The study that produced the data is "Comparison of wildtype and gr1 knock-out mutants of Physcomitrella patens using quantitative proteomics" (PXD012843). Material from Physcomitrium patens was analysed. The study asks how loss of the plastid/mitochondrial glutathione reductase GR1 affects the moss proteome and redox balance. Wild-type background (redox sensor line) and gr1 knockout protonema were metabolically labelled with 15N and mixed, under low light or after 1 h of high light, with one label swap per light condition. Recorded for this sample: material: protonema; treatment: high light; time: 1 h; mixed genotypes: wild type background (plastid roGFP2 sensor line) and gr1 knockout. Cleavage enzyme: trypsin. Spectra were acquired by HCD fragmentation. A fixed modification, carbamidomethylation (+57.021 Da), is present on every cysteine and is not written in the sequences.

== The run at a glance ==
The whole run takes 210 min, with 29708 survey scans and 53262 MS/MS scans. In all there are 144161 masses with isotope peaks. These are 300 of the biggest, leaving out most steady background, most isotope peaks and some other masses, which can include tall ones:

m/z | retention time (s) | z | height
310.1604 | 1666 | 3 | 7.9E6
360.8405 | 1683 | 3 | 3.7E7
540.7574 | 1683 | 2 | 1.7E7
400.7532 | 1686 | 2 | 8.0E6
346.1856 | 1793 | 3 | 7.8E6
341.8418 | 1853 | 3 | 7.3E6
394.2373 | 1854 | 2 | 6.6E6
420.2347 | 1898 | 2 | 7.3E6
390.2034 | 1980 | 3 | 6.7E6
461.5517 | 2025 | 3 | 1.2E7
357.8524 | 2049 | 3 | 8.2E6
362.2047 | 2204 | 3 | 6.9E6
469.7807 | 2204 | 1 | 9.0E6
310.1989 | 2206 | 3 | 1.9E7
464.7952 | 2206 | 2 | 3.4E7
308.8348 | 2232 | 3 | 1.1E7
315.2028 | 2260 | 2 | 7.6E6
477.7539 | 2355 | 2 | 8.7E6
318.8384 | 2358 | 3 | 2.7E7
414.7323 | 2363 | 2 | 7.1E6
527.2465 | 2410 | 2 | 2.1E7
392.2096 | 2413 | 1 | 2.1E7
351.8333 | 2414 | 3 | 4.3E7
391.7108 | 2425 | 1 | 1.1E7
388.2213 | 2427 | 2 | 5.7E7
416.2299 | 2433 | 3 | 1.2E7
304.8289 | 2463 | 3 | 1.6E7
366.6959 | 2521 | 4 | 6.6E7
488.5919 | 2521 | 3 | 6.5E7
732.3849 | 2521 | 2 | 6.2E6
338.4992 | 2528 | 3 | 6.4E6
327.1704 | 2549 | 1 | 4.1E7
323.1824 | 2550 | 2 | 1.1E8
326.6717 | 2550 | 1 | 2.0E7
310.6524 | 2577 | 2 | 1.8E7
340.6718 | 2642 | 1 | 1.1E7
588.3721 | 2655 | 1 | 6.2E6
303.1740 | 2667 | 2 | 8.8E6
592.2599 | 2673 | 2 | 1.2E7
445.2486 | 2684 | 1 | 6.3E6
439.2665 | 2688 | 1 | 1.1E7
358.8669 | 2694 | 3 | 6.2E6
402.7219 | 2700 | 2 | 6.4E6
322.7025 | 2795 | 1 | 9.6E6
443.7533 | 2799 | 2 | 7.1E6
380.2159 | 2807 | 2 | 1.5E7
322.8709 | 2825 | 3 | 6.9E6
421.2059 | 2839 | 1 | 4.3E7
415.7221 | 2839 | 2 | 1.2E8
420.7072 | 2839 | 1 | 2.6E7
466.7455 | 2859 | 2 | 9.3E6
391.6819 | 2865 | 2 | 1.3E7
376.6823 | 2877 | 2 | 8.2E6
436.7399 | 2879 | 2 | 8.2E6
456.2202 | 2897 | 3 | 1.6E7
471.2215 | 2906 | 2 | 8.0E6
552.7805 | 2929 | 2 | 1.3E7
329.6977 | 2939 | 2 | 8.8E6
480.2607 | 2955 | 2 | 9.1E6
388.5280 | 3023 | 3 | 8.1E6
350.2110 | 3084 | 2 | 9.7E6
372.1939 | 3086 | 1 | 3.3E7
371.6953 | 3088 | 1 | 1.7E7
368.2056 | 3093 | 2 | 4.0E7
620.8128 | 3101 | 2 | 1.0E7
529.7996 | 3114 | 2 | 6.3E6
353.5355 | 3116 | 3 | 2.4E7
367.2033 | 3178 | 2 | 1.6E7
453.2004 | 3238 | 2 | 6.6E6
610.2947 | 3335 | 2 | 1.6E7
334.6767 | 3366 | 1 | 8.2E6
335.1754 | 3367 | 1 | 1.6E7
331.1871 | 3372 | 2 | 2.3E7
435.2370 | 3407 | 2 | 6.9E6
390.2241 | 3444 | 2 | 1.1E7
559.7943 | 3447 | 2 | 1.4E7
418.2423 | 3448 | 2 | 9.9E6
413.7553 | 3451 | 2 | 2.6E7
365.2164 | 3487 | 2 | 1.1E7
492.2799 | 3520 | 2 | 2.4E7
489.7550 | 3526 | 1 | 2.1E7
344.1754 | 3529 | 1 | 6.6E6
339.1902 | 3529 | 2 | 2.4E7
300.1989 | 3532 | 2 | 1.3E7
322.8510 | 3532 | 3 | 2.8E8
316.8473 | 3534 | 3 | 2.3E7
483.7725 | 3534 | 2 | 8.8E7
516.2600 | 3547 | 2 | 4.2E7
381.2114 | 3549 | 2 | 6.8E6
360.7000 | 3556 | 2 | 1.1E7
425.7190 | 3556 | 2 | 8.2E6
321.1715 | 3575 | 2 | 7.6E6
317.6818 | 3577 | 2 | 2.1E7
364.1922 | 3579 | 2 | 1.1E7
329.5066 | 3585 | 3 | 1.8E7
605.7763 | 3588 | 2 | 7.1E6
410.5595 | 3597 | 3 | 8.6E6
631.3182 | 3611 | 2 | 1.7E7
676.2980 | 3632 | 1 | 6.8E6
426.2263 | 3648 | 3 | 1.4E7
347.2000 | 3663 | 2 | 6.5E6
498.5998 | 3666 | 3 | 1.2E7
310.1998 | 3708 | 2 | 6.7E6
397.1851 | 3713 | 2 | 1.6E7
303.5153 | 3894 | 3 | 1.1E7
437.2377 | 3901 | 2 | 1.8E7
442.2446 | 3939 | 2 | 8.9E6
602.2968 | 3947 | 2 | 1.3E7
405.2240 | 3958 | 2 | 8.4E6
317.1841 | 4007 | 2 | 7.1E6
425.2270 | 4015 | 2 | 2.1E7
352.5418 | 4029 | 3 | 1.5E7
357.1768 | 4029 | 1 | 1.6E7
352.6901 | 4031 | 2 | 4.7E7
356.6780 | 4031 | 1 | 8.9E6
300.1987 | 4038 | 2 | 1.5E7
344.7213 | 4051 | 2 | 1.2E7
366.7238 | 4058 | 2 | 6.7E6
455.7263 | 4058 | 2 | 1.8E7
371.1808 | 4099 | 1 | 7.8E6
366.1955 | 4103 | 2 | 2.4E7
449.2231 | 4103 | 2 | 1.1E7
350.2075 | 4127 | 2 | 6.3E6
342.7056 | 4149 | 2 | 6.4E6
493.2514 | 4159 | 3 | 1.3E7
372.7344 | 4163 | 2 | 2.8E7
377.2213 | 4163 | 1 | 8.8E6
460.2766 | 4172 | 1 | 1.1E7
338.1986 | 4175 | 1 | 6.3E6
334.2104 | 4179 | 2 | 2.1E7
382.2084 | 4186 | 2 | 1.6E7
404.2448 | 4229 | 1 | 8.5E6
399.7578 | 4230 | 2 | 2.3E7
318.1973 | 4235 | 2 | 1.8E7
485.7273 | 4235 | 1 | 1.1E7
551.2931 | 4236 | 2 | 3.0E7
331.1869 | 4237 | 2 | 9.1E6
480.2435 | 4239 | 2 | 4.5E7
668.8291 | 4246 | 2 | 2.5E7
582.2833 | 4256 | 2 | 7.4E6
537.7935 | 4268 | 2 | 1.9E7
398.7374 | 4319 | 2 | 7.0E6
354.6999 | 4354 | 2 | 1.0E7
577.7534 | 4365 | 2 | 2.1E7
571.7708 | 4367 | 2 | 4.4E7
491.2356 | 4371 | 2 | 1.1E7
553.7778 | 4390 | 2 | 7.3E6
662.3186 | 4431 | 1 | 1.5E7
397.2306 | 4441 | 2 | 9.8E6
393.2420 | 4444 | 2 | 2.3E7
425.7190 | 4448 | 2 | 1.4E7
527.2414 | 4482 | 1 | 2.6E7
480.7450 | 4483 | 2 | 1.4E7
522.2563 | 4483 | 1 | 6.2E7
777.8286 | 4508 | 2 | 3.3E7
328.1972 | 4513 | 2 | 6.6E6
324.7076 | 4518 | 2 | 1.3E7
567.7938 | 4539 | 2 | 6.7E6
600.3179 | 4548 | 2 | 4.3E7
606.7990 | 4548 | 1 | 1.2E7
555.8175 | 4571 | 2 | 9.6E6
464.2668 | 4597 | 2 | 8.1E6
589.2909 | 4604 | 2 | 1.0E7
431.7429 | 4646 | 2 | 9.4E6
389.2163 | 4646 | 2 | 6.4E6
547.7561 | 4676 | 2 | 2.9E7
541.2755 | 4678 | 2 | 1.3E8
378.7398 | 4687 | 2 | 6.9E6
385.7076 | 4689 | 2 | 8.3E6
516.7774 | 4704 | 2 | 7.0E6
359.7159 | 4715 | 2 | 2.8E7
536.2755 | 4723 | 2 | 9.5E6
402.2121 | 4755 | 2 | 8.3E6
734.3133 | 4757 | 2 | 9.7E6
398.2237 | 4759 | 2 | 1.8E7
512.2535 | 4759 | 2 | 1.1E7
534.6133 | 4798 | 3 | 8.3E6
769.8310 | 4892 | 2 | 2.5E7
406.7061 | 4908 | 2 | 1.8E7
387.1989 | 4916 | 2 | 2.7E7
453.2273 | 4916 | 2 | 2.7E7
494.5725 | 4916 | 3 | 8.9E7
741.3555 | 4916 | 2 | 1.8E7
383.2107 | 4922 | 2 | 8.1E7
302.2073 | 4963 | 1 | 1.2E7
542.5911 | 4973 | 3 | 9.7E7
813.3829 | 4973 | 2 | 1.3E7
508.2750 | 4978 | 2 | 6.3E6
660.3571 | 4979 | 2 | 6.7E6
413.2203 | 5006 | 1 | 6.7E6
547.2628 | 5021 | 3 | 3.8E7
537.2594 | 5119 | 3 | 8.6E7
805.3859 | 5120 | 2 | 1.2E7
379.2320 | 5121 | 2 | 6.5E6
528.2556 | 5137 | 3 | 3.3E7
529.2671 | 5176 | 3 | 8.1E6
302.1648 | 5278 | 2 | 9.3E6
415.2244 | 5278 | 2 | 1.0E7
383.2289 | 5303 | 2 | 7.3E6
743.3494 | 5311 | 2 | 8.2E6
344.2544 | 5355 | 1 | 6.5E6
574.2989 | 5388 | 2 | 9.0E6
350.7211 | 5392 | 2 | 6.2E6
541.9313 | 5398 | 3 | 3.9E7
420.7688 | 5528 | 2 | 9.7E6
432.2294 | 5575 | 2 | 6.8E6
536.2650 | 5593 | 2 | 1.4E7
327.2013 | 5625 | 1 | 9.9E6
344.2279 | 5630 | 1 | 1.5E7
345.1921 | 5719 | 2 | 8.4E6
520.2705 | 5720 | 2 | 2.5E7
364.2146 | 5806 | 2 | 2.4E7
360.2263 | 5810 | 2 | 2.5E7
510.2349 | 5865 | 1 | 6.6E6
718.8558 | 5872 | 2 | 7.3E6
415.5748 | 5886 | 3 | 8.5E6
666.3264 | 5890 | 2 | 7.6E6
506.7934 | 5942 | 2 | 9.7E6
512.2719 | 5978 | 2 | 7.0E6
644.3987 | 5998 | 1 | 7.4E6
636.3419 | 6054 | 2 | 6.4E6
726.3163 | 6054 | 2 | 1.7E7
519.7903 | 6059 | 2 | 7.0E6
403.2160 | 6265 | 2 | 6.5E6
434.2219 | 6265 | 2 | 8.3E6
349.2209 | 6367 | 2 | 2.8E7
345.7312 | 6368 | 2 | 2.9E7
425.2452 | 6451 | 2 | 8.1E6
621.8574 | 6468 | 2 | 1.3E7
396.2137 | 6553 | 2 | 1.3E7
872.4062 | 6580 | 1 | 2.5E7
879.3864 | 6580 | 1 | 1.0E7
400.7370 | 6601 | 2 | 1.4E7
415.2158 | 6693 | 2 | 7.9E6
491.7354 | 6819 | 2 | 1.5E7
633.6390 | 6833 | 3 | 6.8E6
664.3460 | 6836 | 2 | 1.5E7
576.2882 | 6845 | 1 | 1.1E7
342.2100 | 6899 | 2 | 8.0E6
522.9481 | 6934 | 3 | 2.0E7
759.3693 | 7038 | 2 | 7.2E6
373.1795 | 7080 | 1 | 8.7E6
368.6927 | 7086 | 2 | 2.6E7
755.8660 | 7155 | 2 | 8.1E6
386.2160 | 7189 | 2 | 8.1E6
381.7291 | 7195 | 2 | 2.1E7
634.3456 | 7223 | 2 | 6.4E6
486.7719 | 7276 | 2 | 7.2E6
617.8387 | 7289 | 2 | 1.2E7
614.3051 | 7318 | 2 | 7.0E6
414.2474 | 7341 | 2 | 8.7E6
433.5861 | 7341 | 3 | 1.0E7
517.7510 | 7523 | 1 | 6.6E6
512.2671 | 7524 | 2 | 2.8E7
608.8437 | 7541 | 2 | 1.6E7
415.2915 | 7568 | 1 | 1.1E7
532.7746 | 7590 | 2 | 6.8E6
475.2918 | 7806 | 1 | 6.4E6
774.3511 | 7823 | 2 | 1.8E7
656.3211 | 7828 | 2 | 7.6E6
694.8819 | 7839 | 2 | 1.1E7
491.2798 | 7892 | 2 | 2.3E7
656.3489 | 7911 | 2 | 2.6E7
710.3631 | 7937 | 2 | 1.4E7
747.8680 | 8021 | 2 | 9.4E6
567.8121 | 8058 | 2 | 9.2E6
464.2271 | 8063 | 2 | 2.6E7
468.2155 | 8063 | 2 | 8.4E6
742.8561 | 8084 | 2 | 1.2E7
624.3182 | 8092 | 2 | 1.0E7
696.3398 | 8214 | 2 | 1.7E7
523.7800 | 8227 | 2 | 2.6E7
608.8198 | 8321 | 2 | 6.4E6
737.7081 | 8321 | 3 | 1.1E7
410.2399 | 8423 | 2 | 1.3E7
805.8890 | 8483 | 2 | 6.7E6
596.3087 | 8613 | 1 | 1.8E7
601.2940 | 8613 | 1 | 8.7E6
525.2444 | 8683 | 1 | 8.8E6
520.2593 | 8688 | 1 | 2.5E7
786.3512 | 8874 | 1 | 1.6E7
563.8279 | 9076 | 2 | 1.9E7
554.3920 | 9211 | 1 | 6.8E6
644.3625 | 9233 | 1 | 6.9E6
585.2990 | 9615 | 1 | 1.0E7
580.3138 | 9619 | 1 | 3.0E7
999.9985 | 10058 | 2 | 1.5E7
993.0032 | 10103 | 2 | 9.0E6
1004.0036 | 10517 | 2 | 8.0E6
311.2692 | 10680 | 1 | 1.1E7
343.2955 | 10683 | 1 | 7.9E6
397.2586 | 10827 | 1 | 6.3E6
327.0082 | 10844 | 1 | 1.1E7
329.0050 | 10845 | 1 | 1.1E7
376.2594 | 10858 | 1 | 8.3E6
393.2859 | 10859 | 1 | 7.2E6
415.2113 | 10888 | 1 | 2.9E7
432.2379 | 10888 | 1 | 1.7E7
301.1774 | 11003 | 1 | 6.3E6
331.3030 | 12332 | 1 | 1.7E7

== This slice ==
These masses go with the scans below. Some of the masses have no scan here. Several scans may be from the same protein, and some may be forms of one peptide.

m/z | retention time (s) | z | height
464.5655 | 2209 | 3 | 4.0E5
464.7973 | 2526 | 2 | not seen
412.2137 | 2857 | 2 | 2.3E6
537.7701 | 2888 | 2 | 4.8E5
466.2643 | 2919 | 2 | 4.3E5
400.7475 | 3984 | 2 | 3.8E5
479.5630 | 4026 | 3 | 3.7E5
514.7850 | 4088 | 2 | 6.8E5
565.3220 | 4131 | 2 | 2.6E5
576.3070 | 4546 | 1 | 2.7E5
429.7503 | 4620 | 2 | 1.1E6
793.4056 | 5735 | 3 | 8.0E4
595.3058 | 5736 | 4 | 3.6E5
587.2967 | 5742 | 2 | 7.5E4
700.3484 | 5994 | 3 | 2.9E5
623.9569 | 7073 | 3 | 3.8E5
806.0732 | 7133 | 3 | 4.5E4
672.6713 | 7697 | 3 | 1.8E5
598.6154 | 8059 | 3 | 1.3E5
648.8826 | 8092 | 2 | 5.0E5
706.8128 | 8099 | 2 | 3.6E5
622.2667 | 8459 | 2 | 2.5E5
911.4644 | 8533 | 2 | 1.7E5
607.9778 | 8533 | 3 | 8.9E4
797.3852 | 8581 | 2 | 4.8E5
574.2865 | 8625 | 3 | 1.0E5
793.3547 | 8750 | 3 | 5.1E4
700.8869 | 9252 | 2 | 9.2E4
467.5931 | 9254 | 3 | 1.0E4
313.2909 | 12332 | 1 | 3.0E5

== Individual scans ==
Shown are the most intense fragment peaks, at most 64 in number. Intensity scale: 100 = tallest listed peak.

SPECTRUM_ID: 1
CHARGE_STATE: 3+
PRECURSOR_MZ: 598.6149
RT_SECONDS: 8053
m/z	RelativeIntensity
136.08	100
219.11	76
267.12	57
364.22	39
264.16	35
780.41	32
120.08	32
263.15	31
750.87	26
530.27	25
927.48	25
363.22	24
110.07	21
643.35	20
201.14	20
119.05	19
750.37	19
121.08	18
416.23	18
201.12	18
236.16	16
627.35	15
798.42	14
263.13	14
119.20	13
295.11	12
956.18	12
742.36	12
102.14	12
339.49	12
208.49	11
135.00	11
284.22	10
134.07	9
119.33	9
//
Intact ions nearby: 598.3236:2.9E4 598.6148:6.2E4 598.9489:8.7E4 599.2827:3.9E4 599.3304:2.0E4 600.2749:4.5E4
Marked peaks:
416.23  y4
530.27  y5 +N
643.35  y6 +L
780.41  y7 +H
927.48  y8 +F
750.37  y13++
295.11  b2 +YM
267.12  a2
110.07  Imm-H
120.08  Imm-F
136.08  Imm-Y
750.87  y13++ iso1
Proposed peptides:
1. YMDENTIFHLNPSGR - high

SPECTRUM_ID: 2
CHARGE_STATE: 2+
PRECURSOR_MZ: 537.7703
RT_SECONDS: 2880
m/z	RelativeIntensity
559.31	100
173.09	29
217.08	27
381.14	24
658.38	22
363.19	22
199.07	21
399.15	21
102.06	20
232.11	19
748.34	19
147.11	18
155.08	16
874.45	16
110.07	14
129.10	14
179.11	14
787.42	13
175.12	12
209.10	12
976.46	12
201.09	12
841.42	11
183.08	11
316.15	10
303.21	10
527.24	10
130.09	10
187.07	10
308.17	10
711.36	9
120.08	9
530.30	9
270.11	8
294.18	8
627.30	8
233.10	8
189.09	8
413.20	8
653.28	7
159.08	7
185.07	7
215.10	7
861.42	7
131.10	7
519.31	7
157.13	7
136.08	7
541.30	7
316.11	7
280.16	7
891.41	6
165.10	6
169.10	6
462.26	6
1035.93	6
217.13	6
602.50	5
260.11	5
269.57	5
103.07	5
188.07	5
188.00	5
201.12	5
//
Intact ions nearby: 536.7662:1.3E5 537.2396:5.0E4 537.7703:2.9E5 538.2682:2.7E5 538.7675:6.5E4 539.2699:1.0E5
Marked peaks:
147.11  y1 +K
363.19  y3 +SE
462.26  y4 +V
559.31  y5 +P
280.16  y5++
658.38  y6 +V
787.42  y7 +E
874.45  y8 +S
201.09  b2 +EA
129.10  y1-H2O
130.09  y1-NH3
541.30  y5-H2O
183.08  b2-H2O
270.11  b3-H2O
399.15  b4-H2O
102.06  a1
173.09  a2
159.08  int(AS)
189.09  int(SE-CO)
199.07  int(SE-H2O)
217.08  int(SE)
316.15  int(SEV)
413.20  int(SEVP)
Proposed peptides:
1. EASEVPVSEK - very high

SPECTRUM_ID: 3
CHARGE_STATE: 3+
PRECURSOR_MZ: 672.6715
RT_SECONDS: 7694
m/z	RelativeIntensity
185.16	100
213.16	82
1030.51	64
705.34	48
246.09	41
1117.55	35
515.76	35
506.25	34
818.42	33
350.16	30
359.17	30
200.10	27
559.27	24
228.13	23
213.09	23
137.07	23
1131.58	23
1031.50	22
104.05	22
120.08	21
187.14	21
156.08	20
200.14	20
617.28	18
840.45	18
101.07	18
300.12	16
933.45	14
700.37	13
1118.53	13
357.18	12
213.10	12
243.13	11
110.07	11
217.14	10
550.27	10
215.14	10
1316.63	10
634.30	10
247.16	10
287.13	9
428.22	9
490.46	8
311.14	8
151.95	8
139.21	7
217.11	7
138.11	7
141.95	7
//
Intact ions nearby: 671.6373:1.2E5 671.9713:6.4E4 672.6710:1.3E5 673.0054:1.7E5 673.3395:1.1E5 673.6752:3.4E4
Marked peaks:
156.08  y1 +H
213.10  y2 +G
350.16  y3 +H
506.25  y5 +GV
634.30  y6 +Q
705.34  y7 +A
818.42  y8 +I
933.45  y9 +D
1030.51  y10 +P
515.76  y10++
1117.55  y11 +S
559.27  y11++
1316.63  y13 +AQ
213.16  b2 +VL
700.37  b6
617.28  y6-NH3
550.27  y11-H2O++
185.16  a2
200.10  int(AQ)
200.14  int(NL-CO)
213.09  int(PD)
215.14  int(LE-CO)
228.13  int(NL)
243.13  int(LE)
246.09  int(MN)
287.13  int(AQS)
300.12  int(SPD)
357.18  int(NLE)
359.17  int(LMN)
101.07  Imm-Q
104.05  Imm-M
110.07  Imm-H
Proposed peptides:
1. VLMNLEAQSPDIAQGVHGH - very high

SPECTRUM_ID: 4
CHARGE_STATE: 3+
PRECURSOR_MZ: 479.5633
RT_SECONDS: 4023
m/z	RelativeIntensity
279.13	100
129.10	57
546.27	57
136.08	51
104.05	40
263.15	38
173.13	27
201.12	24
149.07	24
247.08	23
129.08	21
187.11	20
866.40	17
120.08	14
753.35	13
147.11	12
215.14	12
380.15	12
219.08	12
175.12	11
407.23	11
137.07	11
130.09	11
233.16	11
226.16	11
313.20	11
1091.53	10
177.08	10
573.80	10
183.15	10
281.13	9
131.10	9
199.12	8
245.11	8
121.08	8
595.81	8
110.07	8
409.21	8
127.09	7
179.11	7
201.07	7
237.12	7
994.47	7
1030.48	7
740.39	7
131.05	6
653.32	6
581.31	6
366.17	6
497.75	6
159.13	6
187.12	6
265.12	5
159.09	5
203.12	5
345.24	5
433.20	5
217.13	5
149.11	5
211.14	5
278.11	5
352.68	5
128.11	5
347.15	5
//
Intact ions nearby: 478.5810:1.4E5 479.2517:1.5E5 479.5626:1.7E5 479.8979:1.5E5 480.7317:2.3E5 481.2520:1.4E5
Marked peaks:
147.11  y1 +K
407.23  y3 +PY
866.40  y7
994.47  y8 +K
497.75  y8++
1091.53  y9 +P
546.27  y9++
595.81  y10++ +V
653.32  y11++ +D
247.08  b2 +MD
129.10  y1-H2O
130.09  y1-NH3
219.08  a2
104.05  Imm-M
136.08  Imm-Y
Proposed peptides:
1. MDVPKDENTPYK - very high

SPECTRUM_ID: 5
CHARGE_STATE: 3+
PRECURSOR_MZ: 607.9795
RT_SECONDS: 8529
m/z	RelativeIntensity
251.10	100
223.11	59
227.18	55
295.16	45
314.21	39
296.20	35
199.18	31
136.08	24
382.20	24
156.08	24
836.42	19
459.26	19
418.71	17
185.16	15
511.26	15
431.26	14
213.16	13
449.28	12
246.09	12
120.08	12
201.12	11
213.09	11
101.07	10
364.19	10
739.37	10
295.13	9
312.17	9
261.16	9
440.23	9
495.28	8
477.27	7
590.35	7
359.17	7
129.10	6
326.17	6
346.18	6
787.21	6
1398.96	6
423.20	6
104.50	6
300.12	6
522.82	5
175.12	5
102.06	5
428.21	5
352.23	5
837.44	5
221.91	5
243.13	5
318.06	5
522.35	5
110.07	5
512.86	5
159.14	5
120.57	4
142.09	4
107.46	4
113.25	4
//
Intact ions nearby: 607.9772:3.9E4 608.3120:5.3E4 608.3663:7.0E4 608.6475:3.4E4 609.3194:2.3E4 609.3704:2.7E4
Compared with scan 3, the neutral mass is about 194.08 Da lighter. The peaks in common include that scan's b2 and y1. Moved by the same mass: scan 3's y5 to 312.17 (y3 here), y6 to 440.23 (y4 here), y7 to 511.26 (y5 here), y9 to 739.37 (y7 here), y10 to 836.42 (y8 here).
Marked peaks:
156.08  y1 +H
312.17  y3 +GV
440.23  y4 +Q
511.26  y5 +A
739.37  y7 +DI
836.42  y8 +P
418.71  y8++
213.16  b2 +VL
423.20  y4-NH3
185.16  a2
101.07  Imm-Q
102.06  Imm-E
110.07  Imm-H
Proposed peptides:
1. VLMNLEAQSPDIAQGVH - high

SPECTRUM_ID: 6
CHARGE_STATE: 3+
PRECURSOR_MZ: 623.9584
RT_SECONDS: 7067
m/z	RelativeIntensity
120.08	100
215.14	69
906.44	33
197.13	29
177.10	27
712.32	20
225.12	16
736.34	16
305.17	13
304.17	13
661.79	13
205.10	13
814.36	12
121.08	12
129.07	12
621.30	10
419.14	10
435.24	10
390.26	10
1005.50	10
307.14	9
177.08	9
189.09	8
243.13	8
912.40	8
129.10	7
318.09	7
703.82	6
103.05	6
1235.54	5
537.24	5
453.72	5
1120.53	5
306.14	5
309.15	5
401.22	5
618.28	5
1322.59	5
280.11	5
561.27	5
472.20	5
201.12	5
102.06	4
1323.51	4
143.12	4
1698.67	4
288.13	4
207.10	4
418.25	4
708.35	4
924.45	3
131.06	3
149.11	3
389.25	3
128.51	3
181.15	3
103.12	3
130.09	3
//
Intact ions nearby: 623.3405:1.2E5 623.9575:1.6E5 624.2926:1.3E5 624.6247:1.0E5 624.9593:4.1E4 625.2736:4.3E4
Marked peaks:
307.14  y2 +CK
435.24  y3 +K
621.30  y5 +AD
736.34  y6 +D
906.44  y8 +GL
453.72  y8++
1005.50  y9 +V
1120.53  y10 +D
1235.54  y11 +D
618.28  y11++
1322.59  y12 +S
661.79  y12++
712.32  y13++ +T
814.36  y15++ +GF
243.13  b2 +EI
129.10  y1-H2O
130.09  y1-NH3
703.82  y13-NH3++
225.12  b2-H2O
102.06  a1
215.14  a2
177.10  int(GF-CO)
189.09  int(TS)
205.10  int(GF)
288.13  int(GFT-H2O)
306.14  int(GFT)
318.09  int(SDD)
419.14  int(TSDD)
120.08  Imm-F
Proposed peptides:
1. EIGFTSDDVGLDADKCK - very high

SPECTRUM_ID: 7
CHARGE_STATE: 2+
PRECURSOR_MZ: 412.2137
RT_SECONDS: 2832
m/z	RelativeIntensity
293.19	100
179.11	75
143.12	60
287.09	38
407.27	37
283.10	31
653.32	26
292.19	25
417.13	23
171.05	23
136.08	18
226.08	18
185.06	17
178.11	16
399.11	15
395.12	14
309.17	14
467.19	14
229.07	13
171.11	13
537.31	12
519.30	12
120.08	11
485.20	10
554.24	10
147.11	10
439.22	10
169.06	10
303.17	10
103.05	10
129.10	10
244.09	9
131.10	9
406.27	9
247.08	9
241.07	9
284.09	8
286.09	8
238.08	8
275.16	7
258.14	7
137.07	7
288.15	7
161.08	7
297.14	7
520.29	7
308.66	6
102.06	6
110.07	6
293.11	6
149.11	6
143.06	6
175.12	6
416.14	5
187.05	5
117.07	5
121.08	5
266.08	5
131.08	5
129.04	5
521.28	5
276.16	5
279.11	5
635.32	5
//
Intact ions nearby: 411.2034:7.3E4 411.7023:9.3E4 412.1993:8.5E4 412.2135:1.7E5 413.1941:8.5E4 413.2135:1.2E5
Marked peaks:
147.11  y1 +K
276.16  y2 +E
439.22  y3 +Y
554.24  y4 +D
653.32  y5 +V
171.11  b2 +AV
129.10  y1-H2O
258.14  y2-H2O
143.12  a2
102.06  Imm-E
136.08  Imm-Y
Proposed peptides:
1. AVVDYEK - high

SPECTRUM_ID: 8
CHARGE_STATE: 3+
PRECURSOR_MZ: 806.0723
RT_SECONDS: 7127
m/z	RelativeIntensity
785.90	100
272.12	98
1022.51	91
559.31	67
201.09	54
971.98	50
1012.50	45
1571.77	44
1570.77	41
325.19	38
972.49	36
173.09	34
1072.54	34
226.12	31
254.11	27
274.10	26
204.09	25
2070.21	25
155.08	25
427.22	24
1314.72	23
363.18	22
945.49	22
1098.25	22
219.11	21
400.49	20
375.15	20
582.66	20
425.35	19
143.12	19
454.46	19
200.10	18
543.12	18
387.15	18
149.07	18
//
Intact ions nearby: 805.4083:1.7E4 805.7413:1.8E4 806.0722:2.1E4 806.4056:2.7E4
Marked peaks:
363.18  y3 +SEK
559.31  y5 +PV
945.49  y9
1570.77  y15
785.90  y15++
971.98  y19++
1022.51  y20++ +T
201.09  b2 +EA
272.12  b3 +A
1012.50  b11
254.11  b3-H2O
173.09  a2
274.10  int(SDA)
375.15  int(TSDA)
1571.77  y15 iso1
Proposed peptides:
1. EAAVTSDAVPAAEKEASEVPVSEK picked at isotope +2 - high

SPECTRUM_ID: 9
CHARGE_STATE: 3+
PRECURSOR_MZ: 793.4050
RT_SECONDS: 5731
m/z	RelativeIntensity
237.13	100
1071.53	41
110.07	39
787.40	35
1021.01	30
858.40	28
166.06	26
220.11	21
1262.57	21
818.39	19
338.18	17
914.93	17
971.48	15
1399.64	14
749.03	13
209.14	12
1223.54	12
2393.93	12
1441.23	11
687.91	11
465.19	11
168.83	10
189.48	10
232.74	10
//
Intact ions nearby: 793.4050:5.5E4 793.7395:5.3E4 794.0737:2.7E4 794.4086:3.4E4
Marked peaks:
818.39  y7
1262.57  y11
1399.64  y12 +H
858.40  y15++ +STQ
914.93  y16++ +I
971.48  y17++ +L
1021.01  y18++ +V
1071.53  y19++ +T
237.13  b2 +VH
338.18  b3 +T
209.14  a2
787.40  precursor-H2O+++
110.07  Imm-H
Proposed peptides:
1. VHTVLISTQHDETVTNEEIGR - high

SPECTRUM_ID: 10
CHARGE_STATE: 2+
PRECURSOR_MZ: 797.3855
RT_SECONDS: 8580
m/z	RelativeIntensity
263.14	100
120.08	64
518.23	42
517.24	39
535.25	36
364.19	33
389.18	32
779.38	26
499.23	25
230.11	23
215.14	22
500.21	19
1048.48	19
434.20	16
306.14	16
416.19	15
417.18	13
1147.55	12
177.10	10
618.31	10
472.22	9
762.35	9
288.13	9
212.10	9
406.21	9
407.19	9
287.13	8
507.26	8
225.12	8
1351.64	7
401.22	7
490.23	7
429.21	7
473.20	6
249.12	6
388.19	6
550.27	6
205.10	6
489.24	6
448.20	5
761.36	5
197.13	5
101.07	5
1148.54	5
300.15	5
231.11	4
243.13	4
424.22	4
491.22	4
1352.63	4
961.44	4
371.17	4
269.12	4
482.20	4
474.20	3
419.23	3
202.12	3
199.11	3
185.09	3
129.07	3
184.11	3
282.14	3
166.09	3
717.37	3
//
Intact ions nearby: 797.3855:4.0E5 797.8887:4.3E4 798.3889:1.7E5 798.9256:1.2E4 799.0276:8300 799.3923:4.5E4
Marked peaks:
448.20  y4
618.31  y6 +GL
717.37  y7 +V
961.44  y9 +DE
1048.48  y10 +S
1147.55  y11 +V
1351.64  y13 +GF
243.13  b2 +EI
300.15  b3 +G
472.22  y9-H2O++
225.12  b2-H2O
282.14  b3-H2O
429.21  b4-H2O
215.14  a2
120.08  Imm-F
Proposed peptides:
1. EIGFVSDEVGLDADK - very high

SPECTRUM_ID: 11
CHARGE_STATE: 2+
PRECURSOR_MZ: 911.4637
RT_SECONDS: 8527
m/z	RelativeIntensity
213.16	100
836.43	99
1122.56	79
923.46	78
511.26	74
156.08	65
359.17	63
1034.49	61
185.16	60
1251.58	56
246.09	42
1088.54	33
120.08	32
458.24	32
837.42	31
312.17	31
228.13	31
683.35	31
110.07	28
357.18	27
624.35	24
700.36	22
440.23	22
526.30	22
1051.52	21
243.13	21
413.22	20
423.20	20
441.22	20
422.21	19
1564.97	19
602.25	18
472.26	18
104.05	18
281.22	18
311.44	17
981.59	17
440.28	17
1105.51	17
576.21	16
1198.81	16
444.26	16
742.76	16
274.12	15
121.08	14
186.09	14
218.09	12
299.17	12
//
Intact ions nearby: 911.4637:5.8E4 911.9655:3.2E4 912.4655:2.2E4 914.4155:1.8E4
Same neutral mass as scan 5, at another charge and at about the same time. The peaks in common include that scan's b2, y1, y3, y4, y5 and y8.
Marked peaks:
156.08  y1 +H
312.17  y3 +GV
440.23  y4 +Q
511.26  y5 +A
624.35  y6 +I
836.43  y8 +PD
923.46  y9 +S
1051.52  y10 +Q
1122.56  y11 +A
1251.58  y12 +E
213.16  b2 +VL
458.24  b4 +MN
700.36  b6 +LE
422.21  y4-H2O
423.20  y4-NH3
1034.49  y10-NH3
1105.51  y11-NH3
441.22  b4-NH3
683.35  b6-NH3
185.16  a2
186.09  int(QG)
218.09  int(MN-CO)
228.13  int(NL)
243.13  int(LE)
246.09  int(MN)
357.18  int(NLE)
359.17  int(LMN)
472.26  int(LMNL)
104.05  Imm-M
110.07  Imm-H
Proposed peptides:
1. VLMNLEAQSPDIAQGVH - very high

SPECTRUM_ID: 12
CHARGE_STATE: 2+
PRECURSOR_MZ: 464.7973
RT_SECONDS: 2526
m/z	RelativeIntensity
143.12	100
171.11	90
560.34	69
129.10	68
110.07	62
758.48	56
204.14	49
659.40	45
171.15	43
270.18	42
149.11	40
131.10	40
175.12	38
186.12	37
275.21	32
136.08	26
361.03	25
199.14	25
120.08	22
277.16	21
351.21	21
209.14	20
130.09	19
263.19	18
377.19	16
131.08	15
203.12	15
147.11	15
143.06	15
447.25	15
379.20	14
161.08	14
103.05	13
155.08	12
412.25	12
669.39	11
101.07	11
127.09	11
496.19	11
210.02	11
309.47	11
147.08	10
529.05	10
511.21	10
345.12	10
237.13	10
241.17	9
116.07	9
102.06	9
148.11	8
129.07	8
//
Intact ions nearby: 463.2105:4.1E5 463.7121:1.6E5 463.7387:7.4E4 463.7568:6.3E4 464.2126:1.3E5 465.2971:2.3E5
Marked peaks:
147.11  y1 +K
275.21  y2 +K
447.25  y4 +GD
560.34  y5 +I
659.40  y6 +V
758.48  y7 +V
171.11  b2 +AV
270.18  b3 +V
129.10  y1-H2O
130.09  y1-NH3
143.12  a2
Proposed peptides:
1. AVVVIGDKK - very high

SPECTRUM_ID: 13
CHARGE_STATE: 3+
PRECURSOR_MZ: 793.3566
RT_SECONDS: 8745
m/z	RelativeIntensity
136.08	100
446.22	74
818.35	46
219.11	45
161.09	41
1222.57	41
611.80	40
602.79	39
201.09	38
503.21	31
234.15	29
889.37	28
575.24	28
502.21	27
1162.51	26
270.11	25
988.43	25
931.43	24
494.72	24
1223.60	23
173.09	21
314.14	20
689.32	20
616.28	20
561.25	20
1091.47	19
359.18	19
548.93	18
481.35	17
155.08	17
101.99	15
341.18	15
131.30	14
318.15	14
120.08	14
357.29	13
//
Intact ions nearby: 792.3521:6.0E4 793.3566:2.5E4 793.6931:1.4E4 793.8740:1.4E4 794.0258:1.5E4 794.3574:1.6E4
Marked peaks:
234.15  y2 +SK
446.22  y4 +PD
561.25  y5 +D
689.32  y6 +Q
931.43  y8 +LE
1091.47  y9 +C
1162.51  y10 +A
616.28  b5
818.35  b7 +SD
889.37  b8 +A
988.43  b9 +V
Proposed peptides:
1. LCDQVSDAVLDACLEQDPDSK - very high

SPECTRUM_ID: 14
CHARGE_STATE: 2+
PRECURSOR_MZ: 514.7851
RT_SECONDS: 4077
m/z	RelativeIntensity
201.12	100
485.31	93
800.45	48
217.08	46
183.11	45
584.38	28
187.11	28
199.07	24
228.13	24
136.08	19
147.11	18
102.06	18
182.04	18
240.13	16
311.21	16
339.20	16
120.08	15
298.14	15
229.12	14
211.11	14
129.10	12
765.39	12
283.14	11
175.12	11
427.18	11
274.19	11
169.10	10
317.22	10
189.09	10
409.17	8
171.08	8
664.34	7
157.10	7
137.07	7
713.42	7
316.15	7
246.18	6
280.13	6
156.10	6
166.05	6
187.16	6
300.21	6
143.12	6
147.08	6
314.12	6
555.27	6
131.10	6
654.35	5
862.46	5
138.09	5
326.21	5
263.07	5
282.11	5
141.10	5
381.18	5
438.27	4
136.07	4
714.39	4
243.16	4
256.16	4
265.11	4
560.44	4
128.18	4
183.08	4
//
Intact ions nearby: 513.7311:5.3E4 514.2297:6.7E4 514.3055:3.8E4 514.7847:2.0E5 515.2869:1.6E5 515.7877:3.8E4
Marked peaks:
147.11  y1 +K
246.18  y2 +V
317.22  y3 +A
485.31  y5 +PA
243.16  y5++
584.38  y6 +V
713.42  y7 +E
800.45  y8 +S
229.12  b2 +EV
316.15  b3 +S
129.10  y1-H2O
211.11  b2-H2O
298.14  b3-H2O
427.18  b4-H2O
765.39  b8-H2O
102.06  a1
201.12  a2
141.10  int(PA-CO)
169.10  int(PA)
187.11  int(VS)
189.09  int(SE-CO)
199.07  int(SE-H2O)
217.08  int(SE)
240.13  int(PAA)
339.20  int(VPAA)
Proposed peptides:
1. EVSEVPAAVK - very high

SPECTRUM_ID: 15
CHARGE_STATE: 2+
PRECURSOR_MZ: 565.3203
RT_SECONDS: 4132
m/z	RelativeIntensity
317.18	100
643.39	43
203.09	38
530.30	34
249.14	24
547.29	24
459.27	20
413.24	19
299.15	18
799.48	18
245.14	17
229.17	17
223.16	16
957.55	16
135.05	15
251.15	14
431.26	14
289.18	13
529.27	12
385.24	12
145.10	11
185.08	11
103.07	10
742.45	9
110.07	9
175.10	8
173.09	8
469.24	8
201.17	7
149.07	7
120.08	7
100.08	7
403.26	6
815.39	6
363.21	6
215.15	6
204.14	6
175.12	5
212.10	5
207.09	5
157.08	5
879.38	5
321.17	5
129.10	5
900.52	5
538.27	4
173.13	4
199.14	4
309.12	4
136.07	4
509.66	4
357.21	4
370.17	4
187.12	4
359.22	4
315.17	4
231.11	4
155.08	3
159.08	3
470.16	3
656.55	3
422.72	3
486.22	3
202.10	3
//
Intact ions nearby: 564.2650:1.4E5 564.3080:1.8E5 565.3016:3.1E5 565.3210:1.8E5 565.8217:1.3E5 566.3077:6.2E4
Marked peaks:
175.12  y1 +R
459.27  y5
530.30  y6 +A
643.39  y7 +I
742.45  y8 +V
799.48  y9 +G
900.52  y10 +T
957.55  y11 +G
173.09  b2 +AT
363.21  y8-NH3++
155.08  b2-H2O
212.10  b3-H2O
370.17  b5-H2O
469.24  b6-H2O
145.10  a2
315.17  int(GTGV)
Proposed peptides:
1. ATGTGVIAGGAVR - very high

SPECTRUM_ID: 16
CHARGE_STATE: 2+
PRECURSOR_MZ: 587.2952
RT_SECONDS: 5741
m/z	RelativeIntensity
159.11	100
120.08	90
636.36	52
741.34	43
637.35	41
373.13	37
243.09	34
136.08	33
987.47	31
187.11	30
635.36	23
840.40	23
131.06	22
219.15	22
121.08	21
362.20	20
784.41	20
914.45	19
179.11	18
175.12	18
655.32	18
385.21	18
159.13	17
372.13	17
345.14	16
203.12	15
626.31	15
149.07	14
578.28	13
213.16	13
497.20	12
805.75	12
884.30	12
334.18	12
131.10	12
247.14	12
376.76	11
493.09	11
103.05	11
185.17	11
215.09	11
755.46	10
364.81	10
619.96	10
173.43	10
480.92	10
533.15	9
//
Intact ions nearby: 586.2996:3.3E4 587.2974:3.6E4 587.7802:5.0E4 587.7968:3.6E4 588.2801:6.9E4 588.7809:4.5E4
Marked peaks:
362.20  y4
626.31  y6 +TY
741.34  y7 +D
840.40  y8 +V
987.47  y9 +F
187.11  b2 +SV
334.18  b3 +F
159.11  a2
578.28  precursor-H2O++
120.08  Imm-F
136.08  Imm-Y
Proposed peptides:
1. SVFVDTYGTGK - very high

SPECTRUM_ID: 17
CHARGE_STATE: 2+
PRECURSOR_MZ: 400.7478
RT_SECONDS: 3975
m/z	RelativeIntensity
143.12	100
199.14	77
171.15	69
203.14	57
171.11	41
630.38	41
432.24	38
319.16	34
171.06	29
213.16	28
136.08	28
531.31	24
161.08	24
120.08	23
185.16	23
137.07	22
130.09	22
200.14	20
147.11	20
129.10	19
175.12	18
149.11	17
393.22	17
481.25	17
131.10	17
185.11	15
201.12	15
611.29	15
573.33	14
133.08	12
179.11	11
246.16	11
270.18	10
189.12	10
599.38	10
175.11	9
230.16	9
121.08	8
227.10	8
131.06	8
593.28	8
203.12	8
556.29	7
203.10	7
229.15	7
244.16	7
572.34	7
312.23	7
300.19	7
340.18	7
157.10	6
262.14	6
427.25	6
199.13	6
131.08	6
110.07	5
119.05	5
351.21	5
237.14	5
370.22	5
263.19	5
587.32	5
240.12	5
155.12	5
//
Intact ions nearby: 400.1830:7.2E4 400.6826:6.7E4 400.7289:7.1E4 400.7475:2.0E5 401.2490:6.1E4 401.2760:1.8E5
Compared with scan 12, the neutral mass is about 128.10 Da lighter. Recurring here: scan 12's b2, b3 and y1. Shifted by that mass: scan 12's y4 to 319.16 (y3 here), y5 to 432.24 (y4 here), y6 to 531.31 (y5 here), y7 to 630.38 (y6 here).
Marked peaks:
147.11  y1 +K
262.14  y2 +D
319.16  y3 +G
432.24  y4 +I
531.31  y5 +V
630.38  y6 +V
171.11  b2 +AV
270.18  b3 +V
129.10  y1-H2O
130.09  y1-NH3
143.12  a2
312.23  int(VVI)
Proposed peptides:
1. AVVVIGDK - very high

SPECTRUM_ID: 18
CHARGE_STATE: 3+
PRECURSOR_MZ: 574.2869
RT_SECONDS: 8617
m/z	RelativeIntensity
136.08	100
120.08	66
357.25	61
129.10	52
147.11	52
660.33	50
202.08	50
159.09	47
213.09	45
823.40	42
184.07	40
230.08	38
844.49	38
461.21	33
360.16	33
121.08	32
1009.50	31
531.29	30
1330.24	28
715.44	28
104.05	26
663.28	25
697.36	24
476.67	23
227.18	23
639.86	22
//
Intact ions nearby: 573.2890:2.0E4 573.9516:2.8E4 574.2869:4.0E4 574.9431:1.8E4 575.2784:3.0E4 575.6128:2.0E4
Marked peaks:
147.11  y1 +K
357.25  y3 +PL
715.44  y6 +MVK
844.49  y7 +E
639.86  y10++ +FTW
697.36  y11++ +D
230.08  b2 +ND
129.10  y1-H2O
202.08  a2
213.09  int(DP)
360.16  int(PDF)
104.05  Imm-M
120.08  Imm-F
159.09  Imm-W
Proposed peptides:
1. NDPDFTWEMVKPLK picked at isotope +1 - very high

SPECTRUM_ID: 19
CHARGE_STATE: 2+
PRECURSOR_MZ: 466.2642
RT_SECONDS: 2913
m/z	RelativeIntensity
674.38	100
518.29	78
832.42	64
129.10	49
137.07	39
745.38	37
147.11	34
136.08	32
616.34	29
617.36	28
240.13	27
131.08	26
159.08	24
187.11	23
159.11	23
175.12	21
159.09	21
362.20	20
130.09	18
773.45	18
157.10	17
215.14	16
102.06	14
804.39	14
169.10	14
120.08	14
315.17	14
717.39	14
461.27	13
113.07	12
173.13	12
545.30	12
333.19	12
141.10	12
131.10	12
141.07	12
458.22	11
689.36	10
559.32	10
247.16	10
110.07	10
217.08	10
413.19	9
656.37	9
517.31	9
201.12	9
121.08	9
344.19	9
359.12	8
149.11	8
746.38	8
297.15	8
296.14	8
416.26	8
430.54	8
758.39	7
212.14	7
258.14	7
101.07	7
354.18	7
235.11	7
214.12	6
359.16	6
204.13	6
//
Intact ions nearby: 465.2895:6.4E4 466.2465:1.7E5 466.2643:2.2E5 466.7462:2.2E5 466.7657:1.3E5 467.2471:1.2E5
Marked peaks:
147.11  y1 +K
362.20  y4 +GSA
461.27  y5 +V
518.29  y6 +G
617.36  y7 +V
674.38  y8 +G
773.45  y9 +V
159.08  b2 +GT
258.14  b3 +V
315.17  b4 +G
129.10  y1-H2O
130.09  y1-NH3
201.12  y2-NH3
344.19  y4-H2O
656.37  y8-H2O
141.07  b2-H2O
240.13  b3-H2O
297.15  b4-H2O
131.08  a2
214.12  int(GVG)
Proposed peptides:
1. GTVGVGVGSAK - very high
Likely co-fragmented peptide: VSEAELQR, 2+, precursor 466.25. Ions: y1 175.12, b2 187.11, y3 416.26, y4 545.30, y5 616.34, y6 745.38, y7 832.42

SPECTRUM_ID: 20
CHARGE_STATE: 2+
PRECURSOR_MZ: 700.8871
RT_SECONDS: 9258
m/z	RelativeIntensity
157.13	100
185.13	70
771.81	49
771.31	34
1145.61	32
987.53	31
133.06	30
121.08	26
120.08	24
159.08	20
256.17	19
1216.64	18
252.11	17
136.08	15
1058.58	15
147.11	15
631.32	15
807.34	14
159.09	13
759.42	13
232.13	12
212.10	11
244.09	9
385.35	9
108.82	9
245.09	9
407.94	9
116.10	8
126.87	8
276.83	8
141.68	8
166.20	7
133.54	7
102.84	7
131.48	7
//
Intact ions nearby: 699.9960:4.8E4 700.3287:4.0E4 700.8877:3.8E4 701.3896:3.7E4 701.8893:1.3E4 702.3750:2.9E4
Marked peaks:
147.11  y1 +K
759.42  y6
987.53  y8 +DL
1058.58  y9 +A
1145.61  y10 +S
1216.64  y11 +A
185.13  b2 +AL
256.17  b3 +A
157.13  a2
159.08  int(AS)
Proposed peptides:
1. ALASADLEQLLEK - very high

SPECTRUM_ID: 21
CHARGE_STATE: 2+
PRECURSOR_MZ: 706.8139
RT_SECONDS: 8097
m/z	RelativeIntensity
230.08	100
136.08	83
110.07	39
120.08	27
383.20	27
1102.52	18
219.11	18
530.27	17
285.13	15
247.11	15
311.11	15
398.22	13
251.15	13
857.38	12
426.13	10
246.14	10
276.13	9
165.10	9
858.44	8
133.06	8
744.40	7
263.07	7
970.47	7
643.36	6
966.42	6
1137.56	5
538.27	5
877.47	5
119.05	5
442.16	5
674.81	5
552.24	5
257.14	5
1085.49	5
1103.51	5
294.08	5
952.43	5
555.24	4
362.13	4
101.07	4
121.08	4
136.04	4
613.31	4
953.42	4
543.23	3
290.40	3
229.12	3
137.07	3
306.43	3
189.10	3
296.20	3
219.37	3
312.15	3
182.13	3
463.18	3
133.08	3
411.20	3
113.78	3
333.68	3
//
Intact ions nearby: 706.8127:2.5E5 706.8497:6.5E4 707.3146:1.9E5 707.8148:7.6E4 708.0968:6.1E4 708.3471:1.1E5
Marked peaks:
133.06  y1 +N
246.14  y2 +L
383.20  y3 +H
530.27  y4 +F
643.36  y5 +I
744.40  y6 +T
1102.52  y9 +DEN
311.11  b2 +YM(ox)
426.13  b3 +D
229.12  y2-NH3
970.47  y8-NH3
1085.49  y9-NH3
247.11  b2-CH4SO
362.13  b3-CH4SO
966.42  b8-CH4SO
674.81  precursor-CH4SO++
251.15  int(HL)
257.14  int(FH-CO)
263.07  int(M(ox)D)
285.13  int(FH)
398.22  int(IFH)
110.07  Imm-H
120.08  Imm-F
136.08  Imm-Y
Proposed peptides:
1. YM(ox)DENTIFHLN - very high

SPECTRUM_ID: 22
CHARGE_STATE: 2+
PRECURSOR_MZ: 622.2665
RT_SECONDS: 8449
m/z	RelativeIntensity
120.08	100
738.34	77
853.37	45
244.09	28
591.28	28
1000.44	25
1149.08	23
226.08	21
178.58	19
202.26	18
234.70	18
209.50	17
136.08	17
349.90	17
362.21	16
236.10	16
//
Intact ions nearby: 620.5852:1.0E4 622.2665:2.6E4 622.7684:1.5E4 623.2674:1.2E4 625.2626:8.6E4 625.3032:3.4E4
Marked peaks:
591.28  y5
738.34  y6 +F
853.37  y7 +D
1000.44  y8 +F
244.09  b2 +EN
226.08  b2-H2O
120.08  Imm-F
Proposed peptides:
1. ENFDFRPGMM - high

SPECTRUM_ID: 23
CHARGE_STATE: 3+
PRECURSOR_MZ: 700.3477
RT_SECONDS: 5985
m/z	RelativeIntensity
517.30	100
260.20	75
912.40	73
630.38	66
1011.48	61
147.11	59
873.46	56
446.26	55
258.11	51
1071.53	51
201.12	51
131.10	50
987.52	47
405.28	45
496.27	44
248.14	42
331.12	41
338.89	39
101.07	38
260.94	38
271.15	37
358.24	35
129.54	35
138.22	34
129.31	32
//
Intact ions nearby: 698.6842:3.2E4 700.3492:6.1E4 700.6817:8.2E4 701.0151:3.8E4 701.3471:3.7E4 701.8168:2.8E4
Marked peaks:
147.11  y1 +K
260.20  y2 +L
446.26  y4 +AD
517.30  y5 +A
630.38  y6 +I
873.46  y8 +DQ
987.52  y9 +N
201.12  b2 +IS
912.40  b8
1011.48  b9 +V
1071.53  y10-NH3
258.11  int(AAD)
331.12  int(TND)
101.07  Imm-Q
Proposed peptides:
1. ISTQHDETVTNDQIAADLK - very high

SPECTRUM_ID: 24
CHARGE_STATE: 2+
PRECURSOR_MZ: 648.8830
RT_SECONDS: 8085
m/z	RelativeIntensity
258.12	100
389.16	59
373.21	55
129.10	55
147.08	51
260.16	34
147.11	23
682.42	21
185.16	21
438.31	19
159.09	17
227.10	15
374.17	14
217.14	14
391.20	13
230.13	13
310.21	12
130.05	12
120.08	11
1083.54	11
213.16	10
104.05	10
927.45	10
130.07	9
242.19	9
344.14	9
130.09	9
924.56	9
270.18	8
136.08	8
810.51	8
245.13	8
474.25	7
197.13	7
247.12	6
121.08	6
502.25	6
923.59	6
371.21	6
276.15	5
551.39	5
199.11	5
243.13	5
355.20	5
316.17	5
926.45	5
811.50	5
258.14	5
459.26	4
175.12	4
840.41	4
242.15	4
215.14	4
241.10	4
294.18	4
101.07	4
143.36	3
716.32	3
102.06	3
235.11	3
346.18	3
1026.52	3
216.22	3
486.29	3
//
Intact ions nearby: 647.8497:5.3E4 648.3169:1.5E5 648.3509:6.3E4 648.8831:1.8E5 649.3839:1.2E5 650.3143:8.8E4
Marked peaks:
147.11  y1 +K
276.15  y2 +E
373.21  y3 +P
486.29  y4 +I
682.42  y6 +PV
810.51  y7 +K
923.59  y8 +I
374.17  b3 +(pyro)-QYV
924.56  b8
129.10  y1-H2O
130.09  y1-NH3
258.14  y2-H2O
355.20  y3-H2O
346.18  a3
310.21  int(PVI)
438.31  int(VIKP)
101.07  Imm-Q
102.06  Imm-E
136.08  Imm-Y
Proposed peptides:
1. (pyro)-QYVIKPVIPEK - very high

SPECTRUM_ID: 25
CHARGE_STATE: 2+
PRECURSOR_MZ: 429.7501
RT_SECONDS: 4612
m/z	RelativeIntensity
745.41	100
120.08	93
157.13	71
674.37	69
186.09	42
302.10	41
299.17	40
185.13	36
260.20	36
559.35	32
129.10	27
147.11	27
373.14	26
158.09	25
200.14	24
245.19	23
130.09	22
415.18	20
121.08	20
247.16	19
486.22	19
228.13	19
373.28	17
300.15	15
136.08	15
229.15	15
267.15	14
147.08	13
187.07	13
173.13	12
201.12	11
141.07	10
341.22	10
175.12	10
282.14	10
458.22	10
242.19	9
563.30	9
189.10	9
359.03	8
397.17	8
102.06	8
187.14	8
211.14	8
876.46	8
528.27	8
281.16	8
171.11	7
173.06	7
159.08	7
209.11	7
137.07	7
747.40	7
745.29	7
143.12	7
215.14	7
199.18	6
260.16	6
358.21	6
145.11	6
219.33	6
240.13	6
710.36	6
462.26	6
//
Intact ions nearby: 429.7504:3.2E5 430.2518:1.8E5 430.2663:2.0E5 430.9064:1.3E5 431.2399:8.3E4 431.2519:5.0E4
Marked peaks:
147.11  y1 +K
260.20  y2 +L
373.28  y3 +I
559.35  y5 +GE
674.37  y6 +D
745.41  y7 +A
185.13  b2 +IA
300.15  b3 +D
486.22  b5 +GE
129.10  y1-H2O
130.09  y1-NH3
242.19  y2-H2O
282.14  b3-H2O
157.13  a2
302.10  int(DGE)
373.14  int(ADGE)
415.18  int(DGEI)
102.06  Imm-E
Proposed peptides:
1. IADGEILK - very high

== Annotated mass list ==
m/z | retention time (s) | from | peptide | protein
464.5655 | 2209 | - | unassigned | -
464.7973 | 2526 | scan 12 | AVVVIGDKK | Small ribosomal subunit protein uS5c (A0A2K1L6W8)
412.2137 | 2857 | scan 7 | AVVDYEK | S-adenosylmethionine synthase (A0A2K1INA6)
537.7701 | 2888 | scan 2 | EASEVPVSEK | Uncharacterized protein (A9SP58)
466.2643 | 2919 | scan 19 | GTVGVGVGSAK | Small ribosomal subunit protein uS5c (A0A2K1L6W8)
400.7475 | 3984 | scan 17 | AVVVIGDK | Small ribosomal subunit protein uS5c (A0A2K1L6W8)
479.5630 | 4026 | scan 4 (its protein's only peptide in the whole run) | MDVPKDENTPYK | Geranylgeranyl diphosphate reductase, chloroplastic (A9RPK3) (rests on one peptide)
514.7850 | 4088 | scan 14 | EVSEVPAAVK | Uncharacterized protein (A9SP58)
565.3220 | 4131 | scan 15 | ATGTGVIAGGAVR | Small ribosomal subunit protein uS5c (A0A2K1L6W8)
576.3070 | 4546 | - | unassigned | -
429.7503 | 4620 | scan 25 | IADGEILK | a variant or close relative of S-adenosylmethionine synthase (A0A2K1INA6)
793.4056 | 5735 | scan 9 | VHTVLISTQHDETVTNEEIGR | a variant or close relative of S-adenosylmethionine synthase (A0A2K1INA6)
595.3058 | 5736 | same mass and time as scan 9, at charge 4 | VHTVLISTQHDETVTNEEIGR | a variant or close relative of S-adenosylmethionine synthase (A0A2K1INA6)
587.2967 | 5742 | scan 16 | SVFVDTYGTGK | S-adenosylmethionine synthase (A0A2K1INA6)
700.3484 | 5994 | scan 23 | ISTQHDETVTNDQIAADLK | S-adenosylmethionine synthase (A0A2K1INA6)
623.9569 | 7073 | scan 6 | EIGFTSDDVGLDADKCK | S-adenosylmethionine synthase (A0A2K1INA6)
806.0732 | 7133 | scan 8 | EAAVTSDAVPAAEKEASEVPVSEK picked at isotope +2 | Uncharacterized protein (A9SP58)
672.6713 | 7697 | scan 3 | VLMNLEAQSPDIAQGVHGH | S-adenosylmethionine synthase (A0A2K1INA6)
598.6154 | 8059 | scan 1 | YMDENTIFHLNPSGR | S-adenosylmethionine synthase (A0A2K1INA6)
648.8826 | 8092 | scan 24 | (pyro)-QYVIKPVIPEK | S-adenosylmethionine synthase (A0A2K1INA6)
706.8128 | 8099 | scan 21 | YM(ox)DENTIFHLN | S-adenosylmethionine synthase (A0A2K1INA6)
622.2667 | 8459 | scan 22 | ENFDFRPGMM | S-adenosylmethionine synthase (A0A2K1INA6)
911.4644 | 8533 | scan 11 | VLMNLEAQSPDIAQGVH | S-adenosylmethionine synthase (A0A2K1INA6)
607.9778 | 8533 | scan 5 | VLMNLEAQSPDIAQGVH | S-adenosylmethionine synthase (A0A2K1INA6)
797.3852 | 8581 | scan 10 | EIGFVSDEVGLDADK | a variant or close relative of S-adenosylmethionine synthase (A0A2K1INA6)
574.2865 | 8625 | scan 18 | NDPDFTWEMVKPLK picked at isotope +1 | a variant or close relative of S-adenosylmethionine synthase (A0A2K1INA6)
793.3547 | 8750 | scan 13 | LCDQVSDAVLDACLEQDPDSK | S-adenosylmethionine synthase (A0A2K1INA6)
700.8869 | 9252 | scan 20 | ALASADLEQLLEK | 50S ribosomal protein L12, chloroplastic (A0A2K1J6S3)
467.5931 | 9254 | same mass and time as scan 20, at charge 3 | ALASADLEQLLEK | 50S ribosomal protein L12, chloroplastic (A0A2K1J6S3)
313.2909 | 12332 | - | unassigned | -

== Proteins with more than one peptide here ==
- Scans 1, 3, 5, 6, 7, 9, 10, 11, 13, 16, 18, 21, 22, 23, 24 and 25: 15 peptides of S-adenosylmethionine synthase (PHYPA_027064, A0A2K1INA6) or of its close relatives.
- Scans 2, 8 and 14: 3 peptides of Uncharacterized protein (LOC112275113, A9SP58). These scans cover residues 138-171 of its 200 residues.
- Scans 12, 15, 17 and 19: 4 peptides of Small ribosomal subunit protein uS5c (LOC112290440, A0A2K1L6W8). These scans cover residues 160-179 and 226-238 of its 292 residues.